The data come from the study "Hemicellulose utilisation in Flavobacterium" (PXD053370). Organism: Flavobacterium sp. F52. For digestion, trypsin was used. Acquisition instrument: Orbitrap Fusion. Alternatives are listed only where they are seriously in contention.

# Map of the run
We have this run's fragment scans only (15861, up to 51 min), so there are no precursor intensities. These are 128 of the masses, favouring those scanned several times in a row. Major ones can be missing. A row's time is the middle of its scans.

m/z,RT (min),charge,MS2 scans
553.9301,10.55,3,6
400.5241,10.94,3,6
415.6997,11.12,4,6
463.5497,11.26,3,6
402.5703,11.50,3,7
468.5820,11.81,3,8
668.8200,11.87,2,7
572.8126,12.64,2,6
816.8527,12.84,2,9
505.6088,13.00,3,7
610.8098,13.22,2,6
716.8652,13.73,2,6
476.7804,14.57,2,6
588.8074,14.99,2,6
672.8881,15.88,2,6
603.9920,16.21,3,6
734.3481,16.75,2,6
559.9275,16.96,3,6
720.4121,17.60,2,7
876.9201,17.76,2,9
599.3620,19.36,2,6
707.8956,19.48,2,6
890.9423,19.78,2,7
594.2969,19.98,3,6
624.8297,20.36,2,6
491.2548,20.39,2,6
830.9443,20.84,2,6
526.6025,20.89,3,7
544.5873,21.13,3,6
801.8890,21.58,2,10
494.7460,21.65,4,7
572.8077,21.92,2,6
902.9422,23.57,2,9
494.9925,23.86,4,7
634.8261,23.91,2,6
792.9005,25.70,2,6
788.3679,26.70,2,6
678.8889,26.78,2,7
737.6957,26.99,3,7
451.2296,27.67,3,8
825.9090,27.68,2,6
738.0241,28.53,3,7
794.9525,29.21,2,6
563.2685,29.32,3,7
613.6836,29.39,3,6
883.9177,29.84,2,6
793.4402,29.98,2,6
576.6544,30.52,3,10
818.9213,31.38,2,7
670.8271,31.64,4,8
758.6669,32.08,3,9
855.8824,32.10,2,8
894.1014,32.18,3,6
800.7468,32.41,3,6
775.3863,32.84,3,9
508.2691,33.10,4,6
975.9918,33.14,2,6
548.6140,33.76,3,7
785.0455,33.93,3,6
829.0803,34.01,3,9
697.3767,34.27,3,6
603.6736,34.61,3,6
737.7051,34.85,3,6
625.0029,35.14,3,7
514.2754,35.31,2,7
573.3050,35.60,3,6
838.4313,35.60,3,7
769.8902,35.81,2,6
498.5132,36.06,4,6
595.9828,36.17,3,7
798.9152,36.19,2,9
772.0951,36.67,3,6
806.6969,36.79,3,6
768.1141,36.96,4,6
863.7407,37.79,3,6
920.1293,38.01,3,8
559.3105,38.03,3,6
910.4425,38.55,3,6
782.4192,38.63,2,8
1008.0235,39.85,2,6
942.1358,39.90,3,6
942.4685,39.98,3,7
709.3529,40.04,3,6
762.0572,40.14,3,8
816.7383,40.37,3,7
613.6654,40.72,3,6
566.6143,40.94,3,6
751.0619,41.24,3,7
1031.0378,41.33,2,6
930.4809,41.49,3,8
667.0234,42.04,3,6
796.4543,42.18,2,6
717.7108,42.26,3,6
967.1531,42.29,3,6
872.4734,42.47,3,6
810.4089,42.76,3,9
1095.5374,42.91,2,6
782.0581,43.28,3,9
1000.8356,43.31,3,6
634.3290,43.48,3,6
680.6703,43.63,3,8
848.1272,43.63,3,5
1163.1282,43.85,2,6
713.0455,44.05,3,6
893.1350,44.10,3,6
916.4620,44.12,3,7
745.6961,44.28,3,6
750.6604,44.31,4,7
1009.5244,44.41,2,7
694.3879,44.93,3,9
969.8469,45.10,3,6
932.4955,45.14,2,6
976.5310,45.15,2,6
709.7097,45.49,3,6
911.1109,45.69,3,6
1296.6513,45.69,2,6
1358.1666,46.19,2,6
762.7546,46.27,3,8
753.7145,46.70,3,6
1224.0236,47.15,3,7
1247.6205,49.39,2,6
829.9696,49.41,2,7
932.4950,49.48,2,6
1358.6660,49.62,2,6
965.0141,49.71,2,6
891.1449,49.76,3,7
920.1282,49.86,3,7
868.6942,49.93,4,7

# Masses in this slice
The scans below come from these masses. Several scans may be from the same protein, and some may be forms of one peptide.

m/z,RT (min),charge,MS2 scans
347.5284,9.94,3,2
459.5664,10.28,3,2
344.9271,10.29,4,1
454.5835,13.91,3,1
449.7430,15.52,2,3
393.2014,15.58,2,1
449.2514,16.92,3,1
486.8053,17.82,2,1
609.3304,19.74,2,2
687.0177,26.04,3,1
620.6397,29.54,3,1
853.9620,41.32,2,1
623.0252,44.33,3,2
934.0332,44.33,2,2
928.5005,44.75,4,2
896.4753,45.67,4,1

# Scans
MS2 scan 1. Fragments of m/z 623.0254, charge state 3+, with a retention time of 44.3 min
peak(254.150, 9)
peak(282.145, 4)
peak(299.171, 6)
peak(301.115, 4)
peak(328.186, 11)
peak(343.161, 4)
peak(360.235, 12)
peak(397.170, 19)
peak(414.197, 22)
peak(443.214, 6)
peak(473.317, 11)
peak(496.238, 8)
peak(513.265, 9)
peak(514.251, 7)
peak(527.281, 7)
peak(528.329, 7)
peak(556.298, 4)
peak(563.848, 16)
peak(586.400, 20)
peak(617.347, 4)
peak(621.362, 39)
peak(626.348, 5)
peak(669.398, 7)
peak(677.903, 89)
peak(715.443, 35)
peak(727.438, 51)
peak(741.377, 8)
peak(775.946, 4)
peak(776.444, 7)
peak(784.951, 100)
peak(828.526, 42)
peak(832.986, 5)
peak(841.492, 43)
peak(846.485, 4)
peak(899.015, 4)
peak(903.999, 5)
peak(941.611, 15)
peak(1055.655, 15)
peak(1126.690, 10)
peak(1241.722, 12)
What each peak is: 360.235 y3 +GKR; 473.317 y4 +L; 586.400 y5 +L; 715.443 y6 +E; 828.526 y7 +L; 941.611 y8 +L; 1055.655 y9 +N; 528.329 y9++; 1126.690 y10 +A; 563.848 y10++; 1241.722 y11 +D; 621.362 y11++; 677.903 y12++ +L; 727.438 y13++ +V; 784.951 y14++ +D; 841.492 y15++ +I; 299.171 b3 +ANI; 414.197 b4 +D; 513.265 b5 +V; 626.348 b6 +L; 741.377 b7 +D; 775.946 y14-H2O++; 776.444 y14-NH3++; 832.986 y15-NH3++; 282.145 b3-NH3; 397.170 b4-NH3; 496.238 b5-NH3; 617.347 prec-NH3+++; 301.115 internal DAN; 328.186 internal IDV; 343.161 internal NID; 443.214 internal DVLD
Proposed peptide: ANIDVLDANLLELLGKR (prob. 0.99)

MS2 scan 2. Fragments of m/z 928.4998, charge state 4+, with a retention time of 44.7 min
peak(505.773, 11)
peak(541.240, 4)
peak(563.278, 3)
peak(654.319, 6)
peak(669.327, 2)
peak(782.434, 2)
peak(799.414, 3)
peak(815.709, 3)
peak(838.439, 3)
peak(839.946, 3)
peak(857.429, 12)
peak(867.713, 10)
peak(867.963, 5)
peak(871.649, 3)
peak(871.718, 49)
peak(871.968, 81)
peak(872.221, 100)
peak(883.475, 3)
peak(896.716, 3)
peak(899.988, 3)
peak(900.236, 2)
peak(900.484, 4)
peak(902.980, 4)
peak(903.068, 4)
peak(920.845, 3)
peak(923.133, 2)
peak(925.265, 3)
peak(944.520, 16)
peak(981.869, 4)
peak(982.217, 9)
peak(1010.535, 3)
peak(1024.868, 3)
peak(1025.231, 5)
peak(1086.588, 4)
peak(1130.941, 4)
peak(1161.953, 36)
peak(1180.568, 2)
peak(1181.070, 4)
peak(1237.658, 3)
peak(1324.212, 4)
What each peak is: 1010.535 y9; 505.773 y9++; 563.278 y10++ +D; 981.869 y26+++; 1086.588 y28+++ +WQ; 1161.953 y30+++ +PE; 871.718 y30++++; 899.988 y31++++ +I; 1237.658 prec+++; 871.968 y30++++ 13C; 872.221 y30++++ 13C2; 900.236 y31++++ 13C; 900.484 y31++++ 13C2
Proposed peptide: NIPEWQIAIELQNKFPDLPLIIDPSHITGDRK (prob. 0.60); or none of these (prob. 0.40)

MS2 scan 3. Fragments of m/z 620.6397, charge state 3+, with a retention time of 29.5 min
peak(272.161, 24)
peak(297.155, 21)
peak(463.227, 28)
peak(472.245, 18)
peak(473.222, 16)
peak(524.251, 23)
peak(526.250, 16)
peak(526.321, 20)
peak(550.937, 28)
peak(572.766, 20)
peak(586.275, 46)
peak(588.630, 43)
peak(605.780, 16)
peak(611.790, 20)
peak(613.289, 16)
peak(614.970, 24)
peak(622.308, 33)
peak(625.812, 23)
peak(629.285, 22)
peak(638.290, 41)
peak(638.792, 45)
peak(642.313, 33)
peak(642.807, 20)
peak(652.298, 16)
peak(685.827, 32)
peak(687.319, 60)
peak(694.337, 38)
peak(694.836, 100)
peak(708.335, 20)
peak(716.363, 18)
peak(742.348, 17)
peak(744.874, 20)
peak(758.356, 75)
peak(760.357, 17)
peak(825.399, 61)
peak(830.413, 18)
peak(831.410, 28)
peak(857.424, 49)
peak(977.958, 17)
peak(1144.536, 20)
What each peak is: 586.275 y5; 687.319 y6 +T; 758.356 y7 +A; 857.424 y8 +V; 1144.536 y11 +GTE; 572.766 y11++; 638.290 y12++ +M; 694.836 y13++ +L; 830.413 y16++ +TGL; 472.245 b5; 716.363 b7 +LM; 629.285 y12-H2O++; 685.827 y13-H2O++; 272.161 internal TGL; 638.792 y12++ 13C
Proposed peptide: AETGLLMGTEVATAAHC[+57.0215]K (prob. 0.90)

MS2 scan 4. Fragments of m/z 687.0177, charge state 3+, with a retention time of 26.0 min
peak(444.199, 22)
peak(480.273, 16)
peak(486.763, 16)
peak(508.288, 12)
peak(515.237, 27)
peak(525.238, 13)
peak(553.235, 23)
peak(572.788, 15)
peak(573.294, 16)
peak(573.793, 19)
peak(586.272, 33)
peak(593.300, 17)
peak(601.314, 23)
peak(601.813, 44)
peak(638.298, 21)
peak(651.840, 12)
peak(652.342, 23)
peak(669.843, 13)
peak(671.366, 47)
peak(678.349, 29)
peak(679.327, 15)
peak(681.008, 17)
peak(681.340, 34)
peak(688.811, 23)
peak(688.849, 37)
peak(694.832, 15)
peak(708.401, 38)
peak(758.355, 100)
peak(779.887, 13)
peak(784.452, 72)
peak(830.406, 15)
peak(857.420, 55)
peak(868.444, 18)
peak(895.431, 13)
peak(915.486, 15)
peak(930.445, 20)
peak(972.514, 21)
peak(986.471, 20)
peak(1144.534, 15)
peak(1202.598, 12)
Compared with scan 3, the neutral mass is about 199.13 Da heavier. The peaks in common include scan 3's y5, y7, y8, y11, y12++, y13++ and y16++. Moved by the same mass: that scan's b5 to 671.366 (b7 here), b7 to 915.486 (b9 here).
What each peak is: 444.199 y3 +HC[+57.0215]K; 515.237 y4 +A; 586.272 y5 +A; 758.355 y7 +AT; 857.420 y8 +V; 986.471 y9 +E; 1144.534 y11 +GT; 638.298 y12++ +M; 694.832 y13++ +L; 779.887 y15++ +GL; 830.406 y16++ +T; 930.445 y18++ +AE; 671.366 b7; 784.452 b8 +L; 915.486 b9 +M; 972.514 b10 +G; 486.763 b10++; 1202.598 b12 +TE; 601.813 b12++; 678.349 b14-NH3++; 868.444 b18-NH3++; 681.008 prec-H2O+++; 681.340 prec-NH3+++
Proposed peptide: AKAETGLLMGTEVATAAHC[+57.0215]K (prob. 0.90)

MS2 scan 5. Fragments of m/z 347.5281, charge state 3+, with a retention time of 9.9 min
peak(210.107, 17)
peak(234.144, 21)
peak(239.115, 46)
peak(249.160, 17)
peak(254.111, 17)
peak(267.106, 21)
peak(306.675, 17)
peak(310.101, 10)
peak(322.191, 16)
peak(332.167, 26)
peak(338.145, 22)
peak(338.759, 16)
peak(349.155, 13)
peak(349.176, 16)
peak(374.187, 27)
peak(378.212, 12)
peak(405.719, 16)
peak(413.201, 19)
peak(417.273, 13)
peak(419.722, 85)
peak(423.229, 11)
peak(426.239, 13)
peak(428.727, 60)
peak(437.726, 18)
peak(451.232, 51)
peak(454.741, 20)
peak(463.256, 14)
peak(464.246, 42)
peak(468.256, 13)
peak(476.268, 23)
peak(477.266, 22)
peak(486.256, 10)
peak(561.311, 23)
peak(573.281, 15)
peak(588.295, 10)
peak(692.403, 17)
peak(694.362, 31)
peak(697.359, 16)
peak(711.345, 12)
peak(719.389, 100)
What each peak is: 234.144 y2 +SK; 349.176 y3 +D; 477.266 y4 +K; 719.389 y6 +EL; 428.727 y7++ +H; 464.246 y8++ +A; 322.191 b3 +IAH; 451.232 b4 +E; 692.403 b6 +LK; 419.722 y7-H2O++; 239.115 internal HE-CO; 267.106 internal HE; 338.145 internal AHE; 486.256 internal ELKD
Proposed peptide: IAHELKDSK (prob. 0.99)

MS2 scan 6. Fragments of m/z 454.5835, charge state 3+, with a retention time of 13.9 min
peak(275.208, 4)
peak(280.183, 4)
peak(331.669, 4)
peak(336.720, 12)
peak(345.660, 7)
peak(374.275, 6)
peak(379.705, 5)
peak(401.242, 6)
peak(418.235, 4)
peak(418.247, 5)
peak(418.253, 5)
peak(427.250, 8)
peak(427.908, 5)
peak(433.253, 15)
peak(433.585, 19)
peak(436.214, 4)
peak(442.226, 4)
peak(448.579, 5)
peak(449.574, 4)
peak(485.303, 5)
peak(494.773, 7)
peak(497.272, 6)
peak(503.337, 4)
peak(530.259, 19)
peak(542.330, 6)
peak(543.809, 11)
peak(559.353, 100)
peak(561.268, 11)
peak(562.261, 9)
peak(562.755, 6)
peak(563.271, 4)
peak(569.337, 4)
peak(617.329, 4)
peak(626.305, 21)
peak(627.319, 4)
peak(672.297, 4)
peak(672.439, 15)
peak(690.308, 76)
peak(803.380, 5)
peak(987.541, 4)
What each peak is: 275.208 y2 +KK; 374.275 y3 +V; 559.353 y5 +GQ; 280.183 y5++; 672.439 y6 +I; 336.720 y6++; 401.242 y7++ +E; 987.541 y9 +AD; 543.809 y10++ +V; 561.268 b5; 690.308 b6 +E; 345.660 b6++; 485.303 y4-NH3; 542.330 y5-NH3; 497.272 b5-CH4SO; 672.297 b6-H2O; 433.253 prec-CH4SO+++; 448.579 prec-H2O+++; 433.585 prec-CH4SO+++ 13C
Proposed peptide: M[+15.9949]KVADEIGQVKK (prob. 0.99)

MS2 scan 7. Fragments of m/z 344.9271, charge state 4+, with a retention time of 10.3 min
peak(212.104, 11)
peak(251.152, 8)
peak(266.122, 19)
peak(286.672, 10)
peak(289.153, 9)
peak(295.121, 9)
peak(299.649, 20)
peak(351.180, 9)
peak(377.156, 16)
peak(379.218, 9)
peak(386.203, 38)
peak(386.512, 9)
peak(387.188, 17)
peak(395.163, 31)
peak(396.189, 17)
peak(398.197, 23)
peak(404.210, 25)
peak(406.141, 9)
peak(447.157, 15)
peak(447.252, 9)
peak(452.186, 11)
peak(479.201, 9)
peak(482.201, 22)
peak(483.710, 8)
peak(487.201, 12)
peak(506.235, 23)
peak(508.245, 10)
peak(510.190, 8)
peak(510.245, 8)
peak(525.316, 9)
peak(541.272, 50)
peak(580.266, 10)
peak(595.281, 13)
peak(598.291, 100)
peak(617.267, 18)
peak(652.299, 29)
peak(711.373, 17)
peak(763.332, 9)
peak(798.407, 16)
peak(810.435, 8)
What each peak is: 404.210 y3 +QEK; 541.272 y4 +H; 598.291 y5 +G; 299.649 y5++; 711.373 y6 +I; 798.407 y7 +S; 398.197 y10+++ +HQE; 386.203 y3-H2O; 387.188 y3-NH3; 266.122 internal HQ; 377.156 internal HQE-H2O; 395.163 internal HQE; 452.186 internal GHQE; 508.245 internal IHQE
Proposed peptide: AIHQESIGHQEK (prob. 0.99)

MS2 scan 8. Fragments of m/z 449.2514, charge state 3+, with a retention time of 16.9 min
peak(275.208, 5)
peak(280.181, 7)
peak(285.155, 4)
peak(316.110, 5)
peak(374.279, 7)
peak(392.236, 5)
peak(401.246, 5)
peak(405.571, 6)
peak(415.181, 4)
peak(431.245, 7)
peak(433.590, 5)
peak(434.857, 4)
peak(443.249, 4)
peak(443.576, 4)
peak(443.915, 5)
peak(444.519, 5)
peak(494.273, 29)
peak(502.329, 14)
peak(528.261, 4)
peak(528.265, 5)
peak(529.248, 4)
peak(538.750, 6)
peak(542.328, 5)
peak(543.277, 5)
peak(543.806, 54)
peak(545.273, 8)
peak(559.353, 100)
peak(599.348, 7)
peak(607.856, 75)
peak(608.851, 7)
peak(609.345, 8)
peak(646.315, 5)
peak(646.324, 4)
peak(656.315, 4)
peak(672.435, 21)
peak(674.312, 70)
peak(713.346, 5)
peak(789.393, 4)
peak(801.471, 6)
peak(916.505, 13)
Relative to scan 6, the neutral mass is about 16.00 Da lighter. The peaks in common include scan 6's y2, y3, y5, y5++, y6, y7++ and y10++. Shifted by that mass: scan 6's b5 to 545.273, b6 to 674.312.
What each peak is: 275.208 y2 +KK; 374.279 y3 +V; 502.329 y4 +Q; 559.353 y5 +G; 280.181 y5++; 672.435 y6 +I; 801.471 y7 +E; 401.246 y7++; 916.505 y8 +D; 494.273 y9++ +A; 543.806 y10++ +V; 607.856 y11++ +K; 405.571 y11+++; 545.273 b5; 674.312 b6 +E; 542.328 y5-NH3; 392.236 y7-H2O++; 599.348 y11-NH3++; 656.315 b6-H2O; 646.315 a6; 443.249 prec-H2O+++; 443.576 prec-NH3+++; 285.155 internal GQV; 316.110 internal ADE; 415.181 internal VADE; 443.915 prec-NH3+++ 13C
Proposed peptide: MKVADEIGQVKK (prob. 0.99)

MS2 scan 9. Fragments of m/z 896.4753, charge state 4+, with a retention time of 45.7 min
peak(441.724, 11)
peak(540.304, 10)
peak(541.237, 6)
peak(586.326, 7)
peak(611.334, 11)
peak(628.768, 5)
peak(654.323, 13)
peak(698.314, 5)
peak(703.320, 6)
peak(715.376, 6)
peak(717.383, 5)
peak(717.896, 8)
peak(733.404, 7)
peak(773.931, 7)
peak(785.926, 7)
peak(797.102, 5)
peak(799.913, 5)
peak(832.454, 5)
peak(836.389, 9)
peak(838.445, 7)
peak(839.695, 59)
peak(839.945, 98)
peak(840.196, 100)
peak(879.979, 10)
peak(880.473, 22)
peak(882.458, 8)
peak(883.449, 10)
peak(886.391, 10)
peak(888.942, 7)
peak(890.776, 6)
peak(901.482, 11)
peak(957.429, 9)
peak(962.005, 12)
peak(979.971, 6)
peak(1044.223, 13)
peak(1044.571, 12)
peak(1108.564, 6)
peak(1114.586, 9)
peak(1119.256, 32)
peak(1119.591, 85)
What each peak is: 882.458 y8; 441.724 y8++; 717.383 y13++; 773.931 y14++ +L; 879.979 y16++ +PD; 797.102 y21+++; 901.482 y24+++ +AIE; 1119.256 y29+++; 839.695 y29++++; 839.945 y29++++ 13C; 840.196 y29++++ 13C2; 880.473 y16++ 13C; 1119.591 y29+++ 13C
Proposed peptide: NIPEWQIAIELQNKFPDLPLIIDPSHITGDR (prob. 0.60); or none of these (prob. 0.40)

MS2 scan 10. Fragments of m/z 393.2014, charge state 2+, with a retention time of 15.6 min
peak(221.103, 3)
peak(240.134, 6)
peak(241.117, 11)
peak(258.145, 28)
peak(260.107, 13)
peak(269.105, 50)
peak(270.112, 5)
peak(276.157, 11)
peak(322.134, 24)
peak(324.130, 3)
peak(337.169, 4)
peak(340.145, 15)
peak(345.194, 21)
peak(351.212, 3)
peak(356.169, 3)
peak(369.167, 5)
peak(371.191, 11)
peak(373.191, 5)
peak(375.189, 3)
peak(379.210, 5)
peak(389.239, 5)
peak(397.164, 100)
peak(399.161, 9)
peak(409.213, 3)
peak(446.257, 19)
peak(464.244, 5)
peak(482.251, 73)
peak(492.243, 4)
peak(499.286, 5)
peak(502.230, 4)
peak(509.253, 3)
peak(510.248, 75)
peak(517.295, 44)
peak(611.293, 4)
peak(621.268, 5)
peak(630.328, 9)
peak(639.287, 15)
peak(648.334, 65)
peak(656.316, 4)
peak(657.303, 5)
What each peak is: 276.157 y2 +EK; 389.239 y3 +I; 446.257 y4 +G; 517.295 y5 +A; 648.334 y6 +M; 269.105 b2 +HM; 340.145 b3 +A; 397.164 b4 +G; 510.248 b5 +I; 639.287 b6 +E; 258.145 y2-H2O; 499.286 y5-H2O; 630.328 y6-H2O; 322.134 b3-H2O; 492.243 b5-H2O; 369.167 a4; 482.251 a5; 611.293 a6; 260.107 internal MAG; 371.191 internal AGIE; 373.191 internal MAGI
Proposed peptide: HMAGIEK (prob. 0.99)

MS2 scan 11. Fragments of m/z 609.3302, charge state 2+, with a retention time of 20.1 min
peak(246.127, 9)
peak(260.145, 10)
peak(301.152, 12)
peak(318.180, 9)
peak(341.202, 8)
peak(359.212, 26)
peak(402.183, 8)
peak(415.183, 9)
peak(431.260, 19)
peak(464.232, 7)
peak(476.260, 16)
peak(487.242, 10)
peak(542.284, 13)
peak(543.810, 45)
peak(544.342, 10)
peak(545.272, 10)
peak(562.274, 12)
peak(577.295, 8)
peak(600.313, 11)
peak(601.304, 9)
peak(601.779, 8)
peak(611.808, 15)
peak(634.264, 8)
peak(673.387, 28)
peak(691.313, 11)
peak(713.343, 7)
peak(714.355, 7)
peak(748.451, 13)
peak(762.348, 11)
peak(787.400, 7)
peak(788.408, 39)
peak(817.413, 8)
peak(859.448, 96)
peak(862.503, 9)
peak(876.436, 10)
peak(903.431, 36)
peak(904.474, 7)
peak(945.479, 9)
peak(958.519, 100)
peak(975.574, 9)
Against scan 8, the neutral mass is about 128.09 Da lighter. Recurring here: scan 8's b5. Moved by the same mass, divided by the ion's charge: that scan's y5 to 431.260 (y4 here), y6 to 544.342 (y5 here), y7 to 673.387 (y6 here), y8 to 788.408 (y7 here), y11++ to 543.810 (y10++ here).
What each peak is: 431.260 y4; 544.342 y5 +I; 673.387 y6 +E; 788.408 y7 +D; 859.448 y8 +A; 958.519 y9 +V; 543.810 y10++ +K; 260.145 b2 +MK; 359.212 b3 +V; 545.272 b5 +AD; 787.400 b7 +EI; 341.202 b3-H2O; 415.183 internal VADE
Proposed peptide: MKVADEIGQVK (prob. 0.99)

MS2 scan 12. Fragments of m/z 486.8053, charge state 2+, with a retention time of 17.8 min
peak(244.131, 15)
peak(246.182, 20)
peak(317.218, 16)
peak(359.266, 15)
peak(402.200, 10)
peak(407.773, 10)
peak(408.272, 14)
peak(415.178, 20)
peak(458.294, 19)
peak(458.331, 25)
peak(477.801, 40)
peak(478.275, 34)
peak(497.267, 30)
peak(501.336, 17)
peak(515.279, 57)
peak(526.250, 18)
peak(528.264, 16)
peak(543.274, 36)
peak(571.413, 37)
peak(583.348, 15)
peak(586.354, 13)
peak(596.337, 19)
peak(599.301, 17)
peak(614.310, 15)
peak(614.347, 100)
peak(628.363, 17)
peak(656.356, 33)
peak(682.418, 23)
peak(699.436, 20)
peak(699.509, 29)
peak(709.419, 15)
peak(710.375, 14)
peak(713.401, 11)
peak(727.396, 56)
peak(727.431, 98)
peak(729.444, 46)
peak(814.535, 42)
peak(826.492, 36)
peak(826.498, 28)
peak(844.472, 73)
What each peak is: 246.182 y2 +VK; 359.266 y3 +L; 458.331 y4 +V; 571.413 y5 +I; 699.509 y6 +K; 814.535 y7 +D; 407.773 y7++; 458.294 y8++ +T; 402.200 b4; 515.279 b5 +I; 614.347 b6 +V; 727.431 b7 +L; 826.498 b8 +V; 497.267 b5-H2O; 596.337 b6-H2O; 709.419 b7-H2O; 586.354 a6; 699.436 a7; 477.801 prec-H2O++
Proposed peptide: GTDKIVLVK (prob. 0.99)

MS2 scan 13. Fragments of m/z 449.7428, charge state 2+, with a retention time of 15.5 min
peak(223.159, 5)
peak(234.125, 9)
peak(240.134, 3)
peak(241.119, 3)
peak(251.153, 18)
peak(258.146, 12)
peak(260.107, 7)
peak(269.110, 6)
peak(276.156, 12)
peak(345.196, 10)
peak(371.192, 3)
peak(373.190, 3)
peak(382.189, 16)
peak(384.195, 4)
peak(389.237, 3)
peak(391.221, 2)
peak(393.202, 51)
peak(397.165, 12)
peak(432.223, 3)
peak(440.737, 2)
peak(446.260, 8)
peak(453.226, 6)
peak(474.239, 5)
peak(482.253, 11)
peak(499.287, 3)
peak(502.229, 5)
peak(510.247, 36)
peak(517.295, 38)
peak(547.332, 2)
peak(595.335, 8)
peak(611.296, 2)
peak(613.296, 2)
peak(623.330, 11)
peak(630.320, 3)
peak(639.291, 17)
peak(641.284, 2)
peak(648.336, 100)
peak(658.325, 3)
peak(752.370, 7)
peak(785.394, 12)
Against scan 10, the neutral mass is about 113.08 Da heavier. Recurring here: scan 10's y2, y3, y4, y5 and y6. Moved by the same mass: scan 10's b2 to 382.189 (b3 here), b3 to 453.226 (b4 here), b4 to 510.247 (b5 here), b5 to 623.330 (b6 here), b6 to 752.370 (b7 here).
What each peak is: 276.156 y2 +EK; 389.237 y3 +I; 446.260 y4 +G; 517.295 y5 +A; 648.336 y6 +M; 785.394 y7 +H; 393.202 y7++; 382.189 b3 +LHM; 453.226 b4 +A; 510.247 b5 +G; 623.330 b6 +I; 752.370 b7 +E; 258.146 y2-H2O; 499.287 y5-H2O; 630.320 y6-H2O; 384.195 y7-H2O++; 482.253 a5; 595.335 a6; 440.737 prec-H2O++; 260.107 internal MAG; 371.192 internal AGIE; 373.190 internal MAGI; 397.165 internal HMAG
Proposed peptide: LHMAGIEK (prob. 0.99)

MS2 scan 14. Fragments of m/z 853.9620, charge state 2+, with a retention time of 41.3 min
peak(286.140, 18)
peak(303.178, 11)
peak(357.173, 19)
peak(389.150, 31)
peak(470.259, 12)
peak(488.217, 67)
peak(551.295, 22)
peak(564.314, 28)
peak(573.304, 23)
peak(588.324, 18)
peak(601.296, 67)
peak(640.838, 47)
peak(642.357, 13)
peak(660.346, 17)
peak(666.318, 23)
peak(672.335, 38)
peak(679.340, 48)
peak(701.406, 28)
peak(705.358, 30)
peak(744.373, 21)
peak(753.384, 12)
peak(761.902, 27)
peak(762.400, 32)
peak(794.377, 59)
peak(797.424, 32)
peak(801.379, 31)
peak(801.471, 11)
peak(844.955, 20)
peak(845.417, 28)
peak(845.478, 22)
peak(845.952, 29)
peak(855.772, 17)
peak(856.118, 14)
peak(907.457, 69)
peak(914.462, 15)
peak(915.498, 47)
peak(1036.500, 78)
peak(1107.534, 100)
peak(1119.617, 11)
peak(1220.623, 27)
What each peak is: 303.178 y3 +GAR; 588.324 y5 +WV; 701.406 y6 +L; 915.498 y8 +DV; 640.838 y11++ +HDI; 705.358 y12++ +E; 761.902 y13++ +L; 797.424 y14++ +A; 564.314 b5; 679.340 b6 +D; 907.457 b8 +ID; 1119.617 b10 +VL; 753.384 y13-NH3++; 551.295 b10-H2O++; 844.955 prec-H2O++; 762.400 y13++ 13C
Proposed peptide: LALEHDIDVLWVGAR (prob. 0.99)

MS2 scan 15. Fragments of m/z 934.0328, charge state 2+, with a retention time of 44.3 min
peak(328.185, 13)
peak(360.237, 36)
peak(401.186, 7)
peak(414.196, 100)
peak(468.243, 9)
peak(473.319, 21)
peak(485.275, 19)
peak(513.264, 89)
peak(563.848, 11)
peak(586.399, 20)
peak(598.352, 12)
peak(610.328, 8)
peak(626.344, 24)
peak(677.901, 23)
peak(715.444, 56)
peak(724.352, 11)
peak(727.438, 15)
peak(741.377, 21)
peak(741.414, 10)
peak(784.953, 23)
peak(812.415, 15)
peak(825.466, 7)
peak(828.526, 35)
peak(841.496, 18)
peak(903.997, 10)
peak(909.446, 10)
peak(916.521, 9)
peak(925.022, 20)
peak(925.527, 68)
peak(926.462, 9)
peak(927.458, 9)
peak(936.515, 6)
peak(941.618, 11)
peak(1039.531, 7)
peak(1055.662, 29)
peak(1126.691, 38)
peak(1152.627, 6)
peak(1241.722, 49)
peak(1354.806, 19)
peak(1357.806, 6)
The same neutral mass as scan 1, at another charge and at about the same time. Recurring here: that scan's y9, y10, y10++, y11, y12++, y13++, y14++ and y15++.
What each peak is: 360.237 y3 +GKR; 473.319 y4 +L; 586.399 y5 +L; 715.444 y6 +E; 828.526 y7 +L; 941.618 y8 +L; 1055.662 y9 +N; 1126.691 y10 +A; 563.848 y10++; 1241.722 y11 +D; 1354.806 y12 +L; 677.901 y12++; 727.438 y13++ +V; 784.953 y14++ +D; 841.496 y15++ +I; 414.196 b4; 513.264 b5 +V; 626.344 b6 +L; 741.377 b7 +D; 812.415 b8 +A; 926.462 b9 +N; 1039.531 b10 +L; 1152.627 b11 +L; 724.352 b7-NH3; 598.352 a6; 925.022 prec-H2O++; 925.527 prec-NH3++; 328.185 internal IDV; 927.458 b9 13C
Proposed peptide: ANIDVLDANLLELLGKR (prob. 0.99)

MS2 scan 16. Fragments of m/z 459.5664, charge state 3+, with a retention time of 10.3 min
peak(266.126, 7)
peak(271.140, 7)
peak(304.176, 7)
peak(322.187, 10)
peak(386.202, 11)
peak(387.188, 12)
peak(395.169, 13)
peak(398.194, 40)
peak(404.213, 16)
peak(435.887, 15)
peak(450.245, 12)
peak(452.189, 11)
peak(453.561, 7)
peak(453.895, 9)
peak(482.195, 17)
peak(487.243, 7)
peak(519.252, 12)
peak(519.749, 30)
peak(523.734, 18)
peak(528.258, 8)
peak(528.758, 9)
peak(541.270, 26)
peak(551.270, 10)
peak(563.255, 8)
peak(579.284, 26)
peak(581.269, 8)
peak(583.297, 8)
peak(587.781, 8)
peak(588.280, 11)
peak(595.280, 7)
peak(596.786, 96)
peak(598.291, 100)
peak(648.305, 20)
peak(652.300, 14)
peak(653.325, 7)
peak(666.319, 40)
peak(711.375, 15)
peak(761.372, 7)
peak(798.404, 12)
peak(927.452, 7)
Same neutral mass as scan 7, in a different charge state and at about the same time. The peaks in common include scan 7's y3, y4, y5, y6, y7 and y10+++.
What each peak is: 404.213 y3 +QEK; 541.270 y4 +H; 271.140 y4++; 598.291 y5 +G; 711.375 y6 +I; 798.404 y7 +S; 927.452 y8 +E; 528.258 y9++ +Q; 596.786 y10++ +H; 398.194 y10+++; 653.325 y11++ +I; 435.887 y11+++; 322.187 b3 +AIH; 450.245 b4 +Q; 579.284 b5 +E; 666.319 b6 +S; 487.243 b9++ +IGH; 551.270 b10++ +Q; 386.202 y3-H2O; 387.188 y3-NH3; 581.269 y5-NH3; 519.252 y9-H2O++; 519.749 y9-NH3++; 587.781 y10-H2O++; 588.280 y10-NH3++; 304.176 b3-H2O; 648.305 b6-H2O; 453.561 prec-H2O+++; 453.895 prec-NH3+++; 266.126 internal HQ; 452.189 internal GHQE; 482.195 internal HQES; 528.758 y9++ 13C
Proposed peptide: AIHQESIGHQEK (prob. 0.99)

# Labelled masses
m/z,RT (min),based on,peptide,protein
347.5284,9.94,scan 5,IAHELKDSK,aroF
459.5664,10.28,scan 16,AIHQESIGHQEK,aroF
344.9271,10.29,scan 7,AIHQESIGHQEK,aroF
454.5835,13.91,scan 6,M[+15.9949]KVADEIGQVKK,aroF
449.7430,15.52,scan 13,LHMAGIEK,aroF
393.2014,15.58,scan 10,HMAGIEK,aroF
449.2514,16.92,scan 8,MKVADEIGQVKK,aroF
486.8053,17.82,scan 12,GTDKIVLVK,aroF
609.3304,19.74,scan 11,MKVADEIGQVK,aroF
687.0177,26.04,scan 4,AKAETGLLMGTEVATAAHC[+57.0215]K,aroF
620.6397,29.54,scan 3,AETGLLMGTEVATAAHC[+57.0215]K,aroF
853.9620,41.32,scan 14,LALEHDIDVLWVGAR,aroF
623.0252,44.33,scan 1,ANIDVLDANLLELLGKR,aroF
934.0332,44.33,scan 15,ANIDVLDANLLELLGKR,aroF
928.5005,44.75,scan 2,NIPEWQIAIELQNKFPDLPLIIDPSHITGDRK (uncertain),"aroF, if the peptide is right"
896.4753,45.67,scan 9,NIPEWQIAIELQNKFPDLPLIIDPSHITGDR (uncertain),"aroF, if the peptide is right"

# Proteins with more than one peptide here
- Scans 1, 3, 4, 5, 6, 7, 8, 10, 11, 12, 13, 14, 15 and 16: 11 peptides of chorismate mutase (aroF, A0AAC9D037, Flavobacterium anhuiense). These scans cover residues 37-45, 77-111, 128-136, 153-160, 278-306 and 345-356 of its 360 residues. Scans 2 and 9 may belong here too.